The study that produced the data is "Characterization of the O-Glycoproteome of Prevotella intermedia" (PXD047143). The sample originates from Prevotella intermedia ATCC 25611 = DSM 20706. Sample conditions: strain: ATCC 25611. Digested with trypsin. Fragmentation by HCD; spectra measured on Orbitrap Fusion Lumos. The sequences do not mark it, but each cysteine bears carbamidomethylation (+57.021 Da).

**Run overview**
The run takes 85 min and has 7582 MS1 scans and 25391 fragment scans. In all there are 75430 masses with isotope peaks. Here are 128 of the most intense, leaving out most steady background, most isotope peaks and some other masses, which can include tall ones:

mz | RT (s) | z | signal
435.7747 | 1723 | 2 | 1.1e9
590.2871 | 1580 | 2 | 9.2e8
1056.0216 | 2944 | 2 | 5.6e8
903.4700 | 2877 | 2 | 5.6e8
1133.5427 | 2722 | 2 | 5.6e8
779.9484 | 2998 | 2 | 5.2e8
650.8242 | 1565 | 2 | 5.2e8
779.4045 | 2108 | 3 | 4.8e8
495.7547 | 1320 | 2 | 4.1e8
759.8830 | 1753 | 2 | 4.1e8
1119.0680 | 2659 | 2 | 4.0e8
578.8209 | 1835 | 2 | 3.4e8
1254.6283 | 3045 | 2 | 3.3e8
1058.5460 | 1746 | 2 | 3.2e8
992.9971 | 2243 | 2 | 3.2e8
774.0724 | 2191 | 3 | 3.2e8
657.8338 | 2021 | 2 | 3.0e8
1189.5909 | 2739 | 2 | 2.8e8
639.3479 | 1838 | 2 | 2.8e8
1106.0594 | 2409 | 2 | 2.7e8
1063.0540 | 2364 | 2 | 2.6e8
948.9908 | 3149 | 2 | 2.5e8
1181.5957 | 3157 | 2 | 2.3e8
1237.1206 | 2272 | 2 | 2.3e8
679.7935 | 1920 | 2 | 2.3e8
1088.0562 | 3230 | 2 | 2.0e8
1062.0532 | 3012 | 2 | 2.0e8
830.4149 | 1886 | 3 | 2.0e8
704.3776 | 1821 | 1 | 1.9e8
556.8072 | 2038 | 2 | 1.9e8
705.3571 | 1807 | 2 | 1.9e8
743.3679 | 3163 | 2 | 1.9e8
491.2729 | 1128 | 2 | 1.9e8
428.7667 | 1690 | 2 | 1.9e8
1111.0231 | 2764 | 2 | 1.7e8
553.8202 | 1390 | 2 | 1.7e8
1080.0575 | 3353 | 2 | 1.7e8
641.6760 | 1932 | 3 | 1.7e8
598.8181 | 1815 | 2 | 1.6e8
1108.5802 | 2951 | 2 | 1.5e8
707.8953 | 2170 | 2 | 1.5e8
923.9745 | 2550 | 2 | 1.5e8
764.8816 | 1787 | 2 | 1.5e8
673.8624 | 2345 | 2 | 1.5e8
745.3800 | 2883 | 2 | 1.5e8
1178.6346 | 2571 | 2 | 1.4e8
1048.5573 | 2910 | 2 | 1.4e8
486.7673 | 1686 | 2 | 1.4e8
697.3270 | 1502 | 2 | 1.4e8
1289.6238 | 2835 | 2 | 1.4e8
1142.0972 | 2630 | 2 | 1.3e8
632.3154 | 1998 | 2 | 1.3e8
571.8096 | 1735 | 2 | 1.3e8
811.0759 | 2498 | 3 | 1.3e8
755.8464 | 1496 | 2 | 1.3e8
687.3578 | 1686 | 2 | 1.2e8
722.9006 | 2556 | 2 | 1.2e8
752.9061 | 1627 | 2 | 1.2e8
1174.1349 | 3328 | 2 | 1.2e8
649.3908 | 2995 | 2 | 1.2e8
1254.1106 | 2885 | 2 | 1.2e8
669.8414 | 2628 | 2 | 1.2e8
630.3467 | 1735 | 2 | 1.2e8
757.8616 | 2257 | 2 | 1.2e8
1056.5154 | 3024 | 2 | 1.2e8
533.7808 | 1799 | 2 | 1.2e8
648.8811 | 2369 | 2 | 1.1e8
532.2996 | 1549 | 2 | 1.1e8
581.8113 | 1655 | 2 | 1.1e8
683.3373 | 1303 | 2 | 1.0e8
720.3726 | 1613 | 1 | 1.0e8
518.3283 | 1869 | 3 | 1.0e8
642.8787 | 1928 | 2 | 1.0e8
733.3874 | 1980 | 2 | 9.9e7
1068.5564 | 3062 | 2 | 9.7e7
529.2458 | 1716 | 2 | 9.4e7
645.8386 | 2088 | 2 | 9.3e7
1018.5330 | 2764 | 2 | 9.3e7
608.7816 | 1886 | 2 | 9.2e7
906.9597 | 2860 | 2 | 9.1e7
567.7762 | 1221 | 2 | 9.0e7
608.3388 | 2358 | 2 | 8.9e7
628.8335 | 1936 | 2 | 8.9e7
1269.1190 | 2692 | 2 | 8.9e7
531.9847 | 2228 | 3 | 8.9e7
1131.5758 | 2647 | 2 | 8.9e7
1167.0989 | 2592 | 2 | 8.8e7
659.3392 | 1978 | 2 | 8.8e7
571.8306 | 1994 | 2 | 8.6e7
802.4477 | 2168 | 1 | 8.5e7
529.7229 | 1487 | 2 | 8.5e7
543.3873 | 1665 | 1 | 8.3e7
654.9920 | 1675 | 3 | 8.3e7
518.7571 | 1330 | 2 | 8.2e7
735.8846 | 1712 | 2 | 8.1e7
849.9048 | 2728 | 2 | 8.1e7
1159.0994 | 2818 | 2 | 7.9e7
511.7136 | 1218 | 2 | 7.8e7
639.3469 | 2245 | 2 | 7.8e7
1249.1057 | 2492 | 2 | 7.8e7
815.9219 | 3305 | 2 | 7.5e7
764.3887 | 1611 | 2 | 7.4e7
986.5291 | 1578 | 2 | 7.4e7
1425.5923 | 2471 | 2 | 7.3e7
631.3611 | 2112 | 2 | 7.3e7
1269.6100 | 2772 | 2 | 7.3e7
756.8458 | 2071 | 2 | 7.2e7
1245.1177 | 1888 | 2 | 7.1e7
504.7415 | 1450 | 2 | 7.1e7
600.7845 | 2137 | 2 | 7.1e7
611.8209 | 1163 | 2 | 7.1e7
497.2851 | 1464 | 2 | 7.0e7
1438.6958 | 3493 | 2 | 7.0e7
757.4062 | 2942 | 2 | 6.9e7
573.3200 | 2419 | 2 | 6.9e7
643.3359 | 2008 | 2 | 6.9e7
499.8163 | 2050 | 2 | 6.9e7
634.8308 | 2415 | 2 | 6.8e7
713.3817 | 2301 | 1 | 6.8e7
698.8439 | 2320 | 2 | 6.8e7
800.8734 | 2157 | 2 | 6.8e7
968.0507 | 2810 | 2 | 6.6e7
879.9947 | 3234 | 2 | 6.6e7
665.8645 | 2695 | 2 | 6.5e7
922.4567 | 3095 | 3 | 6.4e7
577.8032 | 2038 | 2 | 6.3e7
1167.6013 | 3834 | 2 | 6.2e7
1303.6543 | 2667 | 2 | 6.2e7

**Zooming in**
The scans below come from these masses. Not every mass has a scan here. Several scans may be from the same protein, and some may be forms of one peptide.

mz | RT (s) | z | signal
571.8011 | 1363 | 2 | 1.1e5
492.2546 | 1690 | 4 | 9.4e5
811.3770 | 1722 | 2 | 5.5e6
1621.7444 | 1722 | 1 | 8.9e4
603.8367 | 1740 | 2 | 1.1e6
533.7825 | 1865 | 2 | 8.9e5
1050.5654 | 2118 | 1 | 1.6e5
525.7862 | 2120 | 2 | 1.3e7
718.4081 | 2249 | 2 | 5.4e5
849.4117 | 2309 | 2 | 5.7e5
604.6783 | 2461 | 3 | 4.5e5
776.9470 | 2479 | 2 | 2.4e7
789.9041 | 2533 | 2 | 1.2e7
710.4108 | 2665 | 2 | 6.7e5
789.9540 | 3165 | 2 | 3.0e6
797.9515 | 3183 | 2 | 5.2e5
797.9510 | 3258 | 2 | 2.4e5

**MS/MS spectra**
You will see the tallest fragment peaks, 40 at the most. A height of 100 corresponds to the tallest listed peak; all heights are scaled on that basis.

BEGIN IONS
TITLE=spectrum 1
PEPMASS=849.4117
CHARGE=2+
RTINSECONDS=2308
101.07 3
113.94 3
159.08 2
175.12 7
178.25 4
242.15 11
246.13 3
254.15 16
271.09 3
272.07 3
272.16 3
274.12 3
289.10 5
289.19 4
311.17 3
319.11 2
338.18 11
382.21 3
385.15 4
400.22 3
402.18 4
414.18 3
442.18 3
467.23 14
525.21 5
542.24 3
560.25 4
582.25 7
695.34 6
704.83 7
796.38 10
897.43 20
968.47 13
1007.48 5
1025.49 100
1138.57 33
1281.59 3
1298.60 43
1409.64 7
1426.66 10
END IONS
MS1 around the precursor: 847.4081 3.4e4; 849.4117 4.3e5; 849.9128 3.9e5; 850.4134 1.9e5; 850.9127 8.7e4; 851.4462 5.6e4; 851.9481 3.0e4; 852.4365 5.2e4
Marked peaks: 175.12 y1 | 338.18 y2 | 467.23 y3 | 582.25 y4 | 695.34 y5 | 796.38 y6 | 897.43 y7 | 968.47 y8 | 1025.49 y9 | 1138.57 y10 | 1298.60 y11 | 1426.66 y12 | 159.08 b2 | 272.16 b3 | 400.22 b4 | 560.25 b5 | 1007.48 y9-H2O | 1281.59 y11-NH3 | 1409.64 y12-NH3 | 704.83 y12-H2O++ | 254.15 b3-H2O | 382.21 b4-H2O | 542.24 b5-H2O | 242.15 int IQ | 246.13 int CI-CO | 274.12 int CI | 289.10 int QC | 402.18 int IQC | 101.07 immonium Q
Best match: GTIQCIGATTLDEYR (confident)

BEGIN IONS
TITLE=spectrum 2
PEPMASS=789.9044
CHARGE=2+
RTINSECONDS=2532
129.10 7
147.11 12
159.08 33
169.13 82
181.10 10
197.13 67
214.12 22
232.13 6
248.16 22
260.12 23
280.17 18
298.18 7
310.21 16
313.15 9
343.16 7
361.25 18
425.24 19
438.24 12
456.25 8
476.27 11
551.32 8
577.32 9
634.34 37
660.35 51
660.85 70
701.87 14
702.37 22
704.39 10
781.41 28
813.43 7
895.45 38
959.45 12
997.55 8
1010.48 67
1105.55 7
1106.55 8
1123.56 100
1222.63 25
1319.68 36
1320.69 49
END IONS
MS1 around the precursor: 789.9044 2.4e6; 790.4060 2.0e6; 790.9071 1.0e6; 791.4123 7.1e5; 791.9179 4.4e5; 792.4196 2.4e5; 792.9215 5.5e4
Marked peaks: 147.11 y1 | 248.16 y2 | 361.25 y3 | 476.27 y4 | 577.32 y5 | 634.34 y6 | 781.41 y7 | 895.45 y8 | 1010.48 y9 | 1123.56 y10 | 1222.63 y11 | 1319.68 y12 | 660.35 y12++ | 159.08 b2 | 260.12 b3 | 456.25 b5 | 129.10 y1-H2O | 1105.55 y10-H2O | 701.87 y13-H2O++ | 438.24 b5-H2O | 551.32 b6-H2O | 232.13 a3 | 169.13 int PV-CO | 197.13 int PV | 280.17 int TPV-H2O | 298.18 int TPV | 310.21 int PVL | 343.16 int LDN | 425.24 int PVLD | 660.85 y12++ isotope | 702.37 y13-H2O++ isotope | 1106.55 y10-H2O isotope | 1320.69 y12 isotope
Best match: TGTPVLDNFGTDLTK (confident)

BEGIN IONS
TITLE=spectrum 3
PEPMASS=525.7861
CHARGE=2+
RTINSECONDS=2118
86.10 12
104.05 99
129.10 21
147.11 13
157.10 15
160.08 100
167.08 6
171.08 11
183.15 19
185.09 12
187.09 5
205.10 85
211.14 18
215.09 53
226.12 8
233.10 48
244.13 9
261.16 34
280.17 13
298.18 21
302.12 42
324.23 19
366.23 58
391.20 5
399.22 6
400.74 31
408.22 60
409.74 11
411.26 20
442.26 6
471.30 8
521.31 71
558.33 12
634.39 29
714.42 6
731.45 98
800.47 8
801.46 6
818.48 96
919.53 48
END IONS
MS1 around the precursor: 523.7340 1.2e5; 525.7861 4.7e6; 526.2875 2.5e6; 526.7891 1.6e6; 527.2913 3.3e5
Marked peaks: 147.11 y1 | 261.16 y2 | 408.22 y3 | 521.31 y4 | 634.39 y5 | 731.45 y6 | 366.23 y6++ | 818.48 y7 | 409.74 y7++ | 919.53 y8 | 233.10 b2 | 129.10 y1-H2O | 244.13 y2-NH3 | 391.20 y3-NH3 | 714.42 y6-NH3 | 800.47 y7-H2O | 801.46 y7-NH3 | 400.74 y7-H2O++ | 215.09 b2-H2O | 302.12 b3-H2O | 205.10 a2 | 157.10 int SP-CO | 167.08 int SP-H2O | 183.15 int PI-CO | 185.09 int SP | 211.14 int PI | 280.17 int SPI-H2O | 298.18 int SPI | 324.23 int PIL | 399.22 int TSPI | 411.26 int SPIL | 471.30 int PILF | 86.10 immonium L/I | 104.05 immonium M
Best match: MTSPILFNK (confident)

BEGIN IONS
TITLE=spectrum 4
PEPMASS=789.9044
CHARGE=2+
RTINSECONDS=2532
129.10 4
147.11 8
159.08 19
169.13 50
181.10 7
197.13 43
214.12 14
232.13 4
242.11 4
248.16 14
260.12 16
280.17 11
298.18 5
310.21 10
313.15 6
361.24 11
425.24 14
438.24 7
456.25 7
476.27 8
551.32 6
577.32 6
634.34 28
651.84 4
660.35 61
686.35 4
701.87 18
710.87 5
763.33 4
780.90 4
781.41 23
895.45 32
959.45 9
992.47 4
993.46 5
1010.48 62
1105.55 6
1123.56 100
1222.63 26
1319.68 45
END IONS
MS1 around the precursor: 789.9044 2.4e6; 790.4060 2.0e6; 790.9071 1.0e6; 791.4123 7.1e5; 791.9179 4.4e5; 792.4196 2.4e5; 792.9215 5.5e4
The same precursor as scan 2 and at about the same time. Recurring here: that scan's y6, y7, y8, y9, y10, y11, y12 and y12++.
Marked peaks: 147.11 y1 | 248.16 y2 | 361.24 y3 | 476.27 y4 | 577.32 y5 | 634.34 y6 | 781.41 y7 | 895.45 y8 | 1010.48 y9 | 1123.56 y10 | 1222.63 y11 | 1319.68 y12 | 660.35 y12++ | 710.87 y13++ | 159.08 b2 | 260.12 b3 | 456.25 b5 | 129.10 y1-H2O | 992.47 y9-H2O | 993.46 y9-NH3 | 1105.55 y10-H2O | 651.84 y12-NH3++ | 701.87 y13-H2O++ | 242.11 b3-H2O | 438.24 b5-H2O | 551.32 b6-H2O | 232.13 a3 | 780.90 precursor-H2O++ | 169.13 int PV-CO | 197.13 int PV | 280.17 int TPV-H2O | 298.18 int TPV | 310.21 int PVL | 425.24 int PVLD | 686.35 int PVLDNF
Best match: TGTPVLDNFGTDLTK (confident)

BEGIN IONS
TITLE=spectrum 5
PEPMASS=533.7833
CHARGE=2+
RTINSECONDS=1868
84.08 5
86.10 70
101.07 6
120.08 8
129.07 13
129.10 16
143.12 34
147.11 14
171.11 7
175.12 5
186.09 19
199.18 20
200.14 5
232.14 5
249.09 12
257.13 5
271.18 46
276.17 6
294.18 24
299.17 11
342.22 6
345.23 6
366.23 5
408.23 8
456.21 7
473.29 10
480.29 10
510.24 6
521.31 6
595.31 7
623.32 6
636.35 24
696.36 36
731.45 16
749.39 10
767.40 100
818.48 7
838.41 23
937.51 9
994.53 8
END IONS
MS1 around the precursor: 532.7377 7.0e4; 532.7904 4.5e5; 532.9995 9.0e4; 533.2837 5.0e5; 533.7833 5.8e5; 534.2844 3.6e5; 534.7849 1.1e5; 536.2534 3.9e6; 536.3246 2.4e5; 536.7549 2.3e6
Against scan 3, the neutral mass is about 15.99 Da heavier. Shared peaks include that scan's y1, y3, y4, y6, y6++ and y7. Moved by the same mass: scan 3's b2 to 249.09.
Marked peaks: 147.11 y1 | 408.23 y3 | 521.31 y4 | 731.45 y6 | 366.23 y6++ | 818.48 y7 | 249.09 b2 | 129.10 y1-H2O | 84.08 immonium K-NH3 | 86.10 immonium L/I | 120.08 immonium F
Best match: M(ox)TSPILFNK (fairly confident)

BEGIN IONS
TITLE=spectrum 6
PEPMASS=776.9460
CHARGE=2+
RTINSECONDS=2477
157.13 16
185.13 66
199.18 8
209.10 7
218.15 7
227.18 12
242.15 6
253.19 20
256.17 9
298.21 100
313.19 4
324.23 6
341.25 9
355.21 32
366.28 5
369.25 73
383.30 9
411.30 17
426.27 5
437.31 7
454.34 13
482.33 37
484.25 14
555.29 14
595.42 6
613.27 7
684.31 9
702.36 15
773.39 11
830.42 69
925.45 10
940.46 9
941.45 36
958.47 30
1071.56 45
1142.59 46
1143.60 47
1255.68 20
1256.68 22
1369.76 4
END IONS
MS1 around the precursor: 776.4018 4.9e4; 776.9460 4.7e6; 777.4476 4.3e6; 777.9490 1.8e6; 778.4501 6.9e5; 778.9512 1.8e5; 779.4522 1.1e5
Marked peaks: 218.15 y2 | 355.21 y3 | 484.25 y4 | 555.29 y5 | 702.36 y6 | 773.39 y7 | 830.42 y8 | 958.47 y9 | 1071.56 y10 | 1142.59 y11 | 1255.68 y12 | 185.13 b2 | 298.21 b3 | 411.30 b4 | 482.33 b5 | 595.42 b6 | 940.46 y9-H2O | 941.45 y9-NH3 | 157.13 a2 | 383.30 a4 | 454.34 a5 | 199.18 int IL-CO | 209.10 int HA | 227.18 int IL | 242.15 int LQ | 313.19 int ALQ | 369.25 int AILA | 426.27 int LALQ | 1143.60 y11 isotope | 1256.68 y12 isotope
Best match: IAILALQGAFAEHAK (confident)

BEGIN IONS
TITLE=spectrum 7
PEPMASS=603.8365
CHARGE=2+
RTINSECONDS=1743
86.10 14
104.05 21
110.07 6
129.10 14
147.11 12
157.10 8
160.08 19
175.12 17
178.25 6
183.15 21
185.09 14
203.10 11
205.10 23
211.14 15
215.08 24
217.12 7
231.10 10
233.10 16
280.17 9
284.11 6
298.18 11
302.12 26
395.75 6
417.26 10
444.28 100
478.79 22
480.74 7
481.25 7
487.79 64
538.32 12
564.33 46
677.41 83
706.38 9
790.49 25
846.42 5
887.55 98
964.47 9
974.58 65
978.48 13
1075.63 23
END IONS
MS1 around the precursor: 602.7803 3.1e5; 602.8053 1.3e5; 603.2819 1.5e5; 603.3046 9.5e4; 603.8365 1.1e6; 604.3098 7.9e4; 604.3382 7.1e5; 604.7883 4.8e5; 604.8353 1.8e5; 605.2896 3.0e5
Against scan 3, the neutral mass is about 156.10 Da heavier. The peaks in common include that scan's b2. Shifted by that mass: that scan's y2 to 417.26 (y3 here), y3 to 564.33 (y4 here), y4 to 677.41 (y5 here), y5 to 790.49 (y6 here), y6 to 887.55 (y7 here).
Marked peaks: 175.12 y1 | 417.26 y3 | 564.33 y4 | 677.41 y5 | 790.49 y6 | 395.75 y6++ | 887.55 y7 | 444.28 y7++ | 974.58 y8 | 487.79 y8++ | 1075.63 y9 | 538.32 y9++ | 233.10 b2 | 478.79 y8-H2O++ | 215.08 b2-H2O | 302.12 b3-H2O | 205.10 a2 | 157.10 int SP-CO | 183.15 int PI-CO | 185.09 int SP | 211.14 int PI | 280.17 int SPI-H2O | 298.18 int SPI | 86.10 immonium L/I | 104.05 immonium M
Best match: MTSPILFNKR (confident)

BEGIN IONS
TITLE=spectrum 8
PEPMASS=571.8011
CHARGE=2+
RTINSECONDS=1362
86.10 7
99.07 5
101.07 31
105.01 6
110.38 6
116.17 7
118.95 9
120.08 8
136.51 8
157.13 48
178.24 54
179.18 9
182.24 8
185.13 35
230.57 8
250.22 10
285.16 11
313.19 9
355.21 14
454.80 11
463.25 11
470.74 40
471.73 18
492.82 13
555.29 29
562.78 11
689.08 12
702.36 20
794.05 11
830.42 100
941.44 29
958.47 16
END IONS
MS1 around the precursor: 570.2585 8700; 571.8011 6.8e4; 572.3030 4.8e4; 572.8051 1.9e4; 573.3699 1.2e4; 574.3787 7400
Compared with scan 6, the neutral mass is about 410.29 Da lighter. Shared peaks include scan 6's y3, y5, y6, y8 and y9. Moved by the same mass: that scan's b6 to 185.13 (b2 here).
Marked peaks: 355.21 y3 | 555.29 y5 | 702.36 y6 | 830.42 y8 | 958.47 y9 | 185.13 b2 | 313.19 b3 | 941.44 y9-NH3 | 470.74 y9-H2O++ | 157.13 a2 | 86.10 immonium L/I | 101.07 immonium Q | 120.08 immonium F
Best match: ALQGAFAEHAK (confident)

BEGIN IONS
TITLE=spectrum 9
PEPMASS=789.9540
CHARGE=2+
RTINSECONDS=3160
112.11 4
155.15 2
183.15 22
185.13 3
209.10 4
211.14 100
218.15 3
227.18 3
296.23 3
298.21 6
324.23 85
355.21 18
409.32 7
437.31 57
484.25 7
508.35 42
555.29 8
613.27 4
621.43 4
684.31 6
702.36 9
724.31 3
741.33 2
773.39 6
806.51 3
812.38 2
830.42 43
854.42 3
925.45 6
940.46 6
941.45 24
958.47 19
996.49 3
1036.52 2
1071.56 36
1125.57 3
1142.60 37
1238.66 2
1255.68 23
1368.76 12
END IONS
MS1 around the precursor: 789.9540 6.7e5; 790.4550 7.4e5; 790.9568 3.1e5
Against scan 6, this peptide measures about 26.02 Da heavier. Recurring here: that scan's y5, y6, y7, y8, y9, y10, y11 and y12. Shifted by that mass: that scan's b2 to 211.14, b3 to 324.23, b4 to 437.31, b5 to 508.35, b6 to 621.43.
Marked peaks: 218.15 y2 | 355.21 y3 | 484.25 y4 | 555.29 y5 | 702.36 y6 | 773.39 y7 | 830.42 y8 | 958.47 y9 | 1071.56 y10 | 1142.60 y11 | 1255.68 y12 | 1368.76 y13 | 211.14 b2 | 324.23 b3 | 437.31 b4 | 508.35 b5 | 621.43 b6 | 806.51 b8 | 940.46 y9-H2O | 941.45 y9-NH3 | 1125.57 y11-NH3 | 1238.66 y12-NH3 | 112.11 a1 | 183.15 a2 | 296.23 a3 | 409.32 a4 | 185.13 int AI | 209.10 int HA | 227.18 int IL | 298.21 int AIL
Best match: (+26)-IAILALQGAFAEHAK (fairly confident)

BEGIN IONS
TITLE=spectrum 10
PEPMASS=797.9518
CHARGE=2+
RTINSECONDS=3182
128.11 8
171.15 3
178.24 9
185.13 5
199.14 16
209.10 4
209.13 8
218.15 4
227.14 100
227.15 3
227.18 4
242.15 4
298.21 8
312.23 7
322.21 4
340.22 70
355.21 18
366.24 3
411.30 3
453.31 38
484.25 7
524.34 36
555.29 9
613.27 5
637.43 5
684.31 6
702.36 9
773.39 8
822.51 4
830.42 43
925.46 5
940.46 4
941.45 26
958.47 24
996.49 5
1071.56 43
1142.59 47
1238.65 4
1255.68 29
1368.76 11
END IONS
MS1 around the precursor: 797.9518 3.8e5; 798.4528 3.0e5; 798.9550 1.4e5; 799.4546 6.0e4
Compared with scan 6, the neutral mass is about 42.01 Da heavier. Shared peaks include that scan's y5, y6, y7, y8, y9, y10, y11 and y12. Shifted by that mass: scan 6's b2 to 227.14, b3 to 340.22, b4 to 453.31, b5 to 524.34, b6 to 637.43.
Marked peaks: 218.15 y2 | 355.21 y3 | 484.25 y4 | 555.29 y5 | 702.36 y6 | 773.39 y7 | 830.42 y8 | 958.47 y9 | 1071.56 y10 | 1142.59 y11 | 1255.68 y12 | 1368.76 y13 | 227.14 b2 | 340.22 b3 | 453.31 b4 | 524.34 b5 | 637.43 b6 | 822.51 b8 | 940.46 y9-H2O | 941.45 y9-NH3 | 1238.65 y12-NH3 | 209.13 b2-H2O | 322.21 b3-H2O | 128.11 a1 | 199.14 a2 | 312.23 a3 | 185.13 int AI | 209.10 int HA | 227.18 int IL | 242.15 int LQ | 298.21 int AIL | 411.30 int ILAL
Best match: (ac)-IAILALQGAFAEHAK (fairly confident)

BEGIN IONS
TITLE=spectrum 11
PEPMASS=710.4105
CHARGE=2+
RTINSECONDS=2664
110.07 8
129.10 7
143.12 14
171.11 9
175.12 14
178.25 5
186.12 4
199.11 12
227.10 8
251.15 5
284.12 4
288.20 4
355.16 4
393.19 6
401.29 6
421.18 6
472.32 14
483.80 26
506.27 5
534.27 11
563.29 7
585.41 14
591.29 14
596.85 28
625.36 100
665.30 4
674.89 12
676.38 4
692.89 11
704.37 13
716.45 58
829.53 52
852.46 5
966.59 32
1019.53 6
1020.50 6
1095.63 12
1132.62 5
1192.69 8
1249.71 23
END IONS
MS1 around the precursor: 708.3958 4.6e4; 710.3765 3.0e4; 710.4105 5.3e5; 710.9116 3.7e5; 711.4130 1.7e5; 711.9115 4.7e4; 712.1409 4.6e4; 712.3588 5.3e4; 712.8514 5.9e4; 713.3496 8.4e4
Marked peaks: 175.12 y1 | 288.20 y2 | 401.29 y3 | 472.32 y4 | 585.41 y5 | 716.45 y6 | 829.53 y7 | 966.59 y8 | 483.80 y8++ | 1095.63 y9 | 1192.69 y10 | 596.85 y10++ | 1249.71 y11 | 625.36 y11++ | 674.89 y12++ | 171.11 b2 | 591.29 b6 | 704.37 b7 | 1019.53 b10 | 1132.62 b11 | 143.12 a2 | 563.29 a6 | 676.38 a7 | 199.11 int PE-CO | 227.10 int PE | 251.15 int HI | 284.12 int GPE | 421.18 int GPEH | 110.07 immonium H
Best match: AVGPEHIMLAILR (confident)

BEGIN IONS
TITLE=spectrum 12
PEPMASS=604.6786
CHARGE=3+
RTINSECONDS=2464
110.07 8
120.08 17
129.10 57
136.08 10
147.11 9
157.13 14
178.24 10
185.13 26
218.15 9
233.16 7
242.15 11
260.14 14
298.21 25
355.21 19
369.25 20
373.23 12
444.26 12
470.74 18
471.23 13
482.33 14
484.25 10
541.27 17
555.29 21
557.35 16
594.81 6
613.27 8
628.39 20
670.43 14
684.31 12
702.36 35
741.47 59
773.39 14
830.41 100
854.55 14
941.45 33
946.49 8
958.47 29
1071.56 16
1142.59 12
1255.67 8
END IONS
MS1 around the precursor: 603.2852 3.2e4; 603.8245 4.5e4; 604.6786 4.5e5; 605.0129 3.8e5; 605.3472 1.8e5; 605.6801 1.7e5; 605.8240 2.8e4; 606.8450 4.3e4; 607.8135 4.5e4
Against scan 6, this peptide measures about 259.14 Da heavier. Shared peaks include scan 6's y5, y6, y7, y8, y9, y10, y11 and y12. Moved by the same mass: scan 6's b2 to 444.26 (b4 here), b3 to 557.35 (b5 here), b4 to 670.43 (b6 here), b5 to 741.47 (b7 here), b6 to 854.55 (b8 here).
Marked peaks: 147.11 y1 | 218.15 y2 | 355.21 y3 | 484.25 y4 | 555.29 y5 | 702.36 y6 | 773.39 y7 | 830.41 y8 | 958.47 y9 | 1071.56 y10 | 1142.59 y11 | 1255.67 y12 | 260.14 b2 | 373.23 b3 | 444.26 b4 | 557.35 b5 | 670.43 b6 | 741.47 b7 | 854.55 b8 | 129.10 y1-H2O | 941.45 y9-NH3 | 470.74 y9-H2O++ | 471.23 y9-NH3++ | 157.13 int IA-CO | 185.13 int IA | 242.15 int LQ | 298.21 int IAI | 369.25 int AILA | 110.07 immonium H | 120.08 immonium F
Best match: MKIAILALQGAFAEHAK (confident)

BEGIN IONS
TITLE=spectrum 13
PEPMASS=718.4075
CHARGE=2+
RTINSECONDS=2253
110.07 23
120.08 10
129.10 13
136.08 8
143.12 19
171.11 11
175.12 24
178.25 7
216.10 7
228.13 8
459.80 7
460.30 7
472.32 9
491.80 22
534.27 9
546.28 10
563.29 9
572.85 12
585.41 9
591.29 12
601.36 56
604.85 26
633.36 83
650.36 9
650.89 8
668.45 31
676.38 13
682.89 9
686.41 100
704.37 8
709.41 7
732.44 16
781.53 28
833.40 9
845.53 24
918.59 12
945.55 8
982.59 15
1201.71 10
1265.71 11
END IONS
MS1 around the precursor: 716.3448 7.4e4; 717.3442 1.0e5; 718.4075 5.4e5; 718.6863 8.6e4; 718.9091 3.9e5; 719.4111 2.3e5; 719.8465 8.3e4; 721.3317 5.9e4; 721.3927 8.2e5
Relative to scan 11, the neutral mass is about 15.99 Da heavier. The peaks in common include scan 11's b2, b6, b7, y1, y4 and y5. Shifted by that mass, divided by the ion's charge: scan 11's y6 to 732.44, y7 to 845.53, y8 to 982.59, y8++ to 491.80, y10++ to 604.85.
Marked peaks: 175.12 y1 | 472.32 y4 | 585.41 y5 | 732.44 y6 | 845.53 y7 | 982.59 y8 | 491.80 y8++ | 604.85 y10++ | 1265.71 y11 | 633.36 y11++ | 682.89 y12++ | 171.11 b2 | 228.13 b3 | 591.29 b6 | 704.37 b7 | 668.45 y6-CH4SO | 781.53 y7-CH4SO | 918.59 y8-CH4SO | 459.80 y8-CH4SO++ | 572.85 y10-CH4SO++ | 1201.71 y11-CH4SO | 601.36 y11-CH4SO++ | 650.89 y12-CH4SO++ | 833.40 b8-H2O | 143.12 a2 | 563.29 a6 | 676.38 a7 | 686.41 precursor-CH4SO++ | 709.41 precursor-H2O++ | 110.07 immonium H | 460.30 y8-CH4SO++ isotope
Best match: AVGPEHIM(ox)LAILR (confident)

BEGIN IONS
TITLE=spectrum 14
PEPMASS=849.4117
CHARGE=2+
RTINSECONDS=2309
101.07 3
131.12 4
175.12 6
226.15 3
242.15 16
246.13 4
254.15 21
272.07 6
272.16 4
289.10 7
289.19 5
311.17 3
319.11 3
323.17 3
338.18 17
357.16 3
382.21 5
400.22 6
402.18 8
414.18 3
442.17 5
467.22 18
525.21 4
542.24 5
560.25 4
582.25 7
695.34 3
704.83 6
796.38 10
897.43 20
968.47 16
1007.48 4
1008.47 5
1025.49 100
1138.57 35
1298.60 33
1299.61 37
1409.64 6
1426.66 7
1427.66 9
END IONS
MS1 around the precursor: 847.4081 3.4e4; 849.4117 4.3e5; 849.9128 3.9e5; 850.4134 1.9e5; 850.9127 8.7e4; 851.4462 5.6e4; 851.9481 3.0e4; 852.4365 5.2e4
Same precursor as scan 1 and at about the same time. Recurring here: that scan's y5, y6, y7, y8, y9, y10, y11 and y12.
Marked peaks: 175.12 y1 | 338.18 y2 | 467.22 y3 | 582.25 y4 | 695.34 y5 | 796.38 y6 | 897.43 y7 | 968.47 y8 | 1025.49 y9 | 1138.57 y10 | 1298.60 y11 | 1426.66 y12 | 272.16 b3 | 400.22 b4 | 560.25 b5 | 1007.48 y9-H2O | 1409.64 y12-NH3 | 704.83 y12-H2O++ | 254.15 b3-H2O | 382.21 b4-H2O | 542.24 b5-H2O | 242.15 int IQ | 289.10 int QC | 402.18 int IQC | 101.07 immonium Q | 1299.61 y11 isotope | 1427.66 y12 isotope
Best match: GTIQCIGATTLDEYR (confident)

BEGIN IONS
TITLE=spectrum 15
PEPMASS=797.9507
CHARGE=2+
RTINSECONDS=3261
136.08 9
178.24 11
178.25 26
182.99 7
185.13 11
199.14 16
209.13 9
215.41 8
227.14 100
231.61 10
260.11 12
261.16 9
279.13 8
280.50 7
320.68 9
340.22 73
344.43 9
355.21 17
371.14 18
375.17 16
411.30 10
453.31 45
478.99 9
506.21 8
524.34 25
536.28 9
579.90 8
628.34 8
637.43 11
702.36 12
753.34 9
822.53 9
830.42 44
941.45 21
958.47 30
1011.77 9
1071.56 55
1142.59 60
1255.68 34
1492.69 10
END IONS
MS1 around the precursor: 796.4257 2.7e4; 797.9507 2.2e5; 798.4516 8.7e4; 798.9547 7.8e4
Same precursor as scan 10. Shared peaks include scan 10's b6, y3, y6, y8, y9, y10, y11 and y12.
Marked peaks: 355.21 y3 | 702.36 y6 | 830.42 y8 | 958.47 y9 | 1071.56 y10 | 536.28 y10++ | 1142.59 y11 | 1255.68 y12 | 628.34 y12++ | 227.14 b2 | 340.22 b3 | 453.31 b4 | 524.34 b5 | 637.43 b6 | 941.45 y9-NH3 | 209.13 b2-H2O | 199.14 a2 | 185.13 int AI | 411.30 int ILAL
Best match: (ac)-IAILALQGAFAEHAK (fairly confident)

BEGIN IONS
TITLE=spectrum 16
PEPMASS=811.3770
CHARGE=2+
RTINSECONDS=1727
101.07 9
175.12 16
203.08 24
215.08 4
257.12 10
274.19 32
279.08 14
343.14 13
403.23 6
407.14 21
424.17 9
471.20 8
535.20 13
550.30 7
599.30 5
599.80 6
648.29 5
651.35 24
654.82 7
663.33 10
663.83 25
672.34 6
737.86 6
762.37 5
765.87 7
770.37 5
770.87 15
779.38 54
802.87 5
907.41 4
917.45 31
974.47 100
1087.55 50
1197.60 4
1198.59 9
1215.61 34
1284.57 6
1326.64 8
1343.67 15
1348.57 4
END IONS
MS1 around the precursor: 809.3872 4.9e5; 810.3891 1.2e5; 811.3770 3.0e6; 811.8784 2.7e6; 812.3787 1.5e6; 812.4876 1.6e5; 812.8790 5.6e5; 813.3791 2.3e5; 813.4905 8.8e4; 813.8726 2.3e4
Marked peaks: 175.12 y1 | 274.19 y2 | 403.23 y3 | 550.30 y4 | 651.35 y5 | 917.45 y7 | 974.47 y8 | 1087.55 y9 | 1215.61 y10 | 1343.67 y11 | 672.34 y11++ | 737.86 y12++ | 279.08 b2 | 407.14 b3 | 535.20 b4 | 648.29 b5 | 1348.57 b11 | 1197.60 y10-H2O | 1198.59 y10-NH3 | 599.30 y10-H2O++ | 599.80 y10-NH3++ | 1326.64 y11-NH3 | 663.33 y11-H2O++ | 663.83 y11-NH3++ | 215.08 b2-CH4SO | 343.14 b3-CH4SO | 471.20 b4-CH4SO | 907.41 b8-CH4SO | 1284.57 b11-CH4SO | 779.38 precursor-CH4SO++ | 802.87 precursor-NH3++ | 257.12 int QQ | 101.07 immonium Q
Best match: M(ox)MQQLGHETFEVR (fairly confident) / MM(ox)QQLGHETFEVR (doubtful)

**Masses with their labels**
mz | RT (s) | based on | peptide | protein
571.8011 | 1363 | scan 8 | ALQGAFAEHAK | pdxT
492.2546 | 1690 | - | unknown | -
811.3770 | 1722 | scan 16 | M(ox)MQQLGHETFEVR (site uncertain) | pdxT
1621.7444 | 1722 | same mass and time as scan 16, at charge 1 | M(ox)MQQLGHETFEVR (site uncertain) | pdxT
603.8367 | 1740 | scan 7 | MTSPILFNKR | ATP-dependent Clp protease ATP-binding subunit (A0A3R8G7R2)
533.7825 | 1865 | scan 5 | M(ox)TSPILFNK | ATP-dependent Clp protease ATP-binding subunit (A0A3R8G7R2)
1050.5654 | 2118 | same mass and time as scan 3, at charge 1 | MTSPILFNK | ATP-dependent Clp protease ATP-binding subunit (A0A3R8G7R2)
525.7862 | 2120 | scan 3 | MTSPILFNK | ATP-dependent Clp protease ATP-binding subunit (A0A3R8G7R2)
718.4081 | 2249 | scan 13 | AVGPEHIM(ox)LAILR | ATP-dependent Clp protease ATP-binding subunit (A0A3R8G7R2)
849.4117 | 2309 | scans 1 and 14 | GTIQCIGATTLDEYR | ATP-dependent Clp protease ATP-binding subunit (A0A3R8G7R2)
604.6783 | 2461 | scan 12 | MKIAILALQGAFAEHAK | pdxT
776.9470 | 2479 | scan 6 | IAILALQGAFAEHAK | pdxT
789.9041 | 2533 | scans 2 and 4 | TGTPVLDNFGTDLTK | ATP-dependent Clp protease ATP-binding subunit (A0A3R8G7R2)
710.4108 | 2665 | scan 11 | AVGPEHIMLAILR | ATP-dependent Clp protease ATP-binding subunit (A0A3R8G7R2)
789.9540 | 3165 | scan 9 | (+26)-IAILALQGAFAEHAK | pdxT
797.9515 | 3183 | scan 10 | (ac)-IAILALQGAFAEHAK | pdxT
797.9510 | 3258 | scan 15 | (ac)-IAILALQGAFAEHAK | pdxT

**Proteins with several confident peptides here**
- Scans 1, 2, 3, 4, 5, 7, 11, 13 and 14: 5 peptides of ATP-dependent Clp protease ATP-binding subunit (CTI16_09790, A0A3R8G7R2). These scans cover residues 27-39, 186-200, 257-266 and 335-349 of its 841 residues.
- Scans 6, 8, 9, 10, 12, 15 and 16: 4 peptides of Pyridoxal 5'-phosphate synthase subunit PdxT (pdxT, A0A2D3L6E1). These scans cover residues 1-30 of its 190 residues.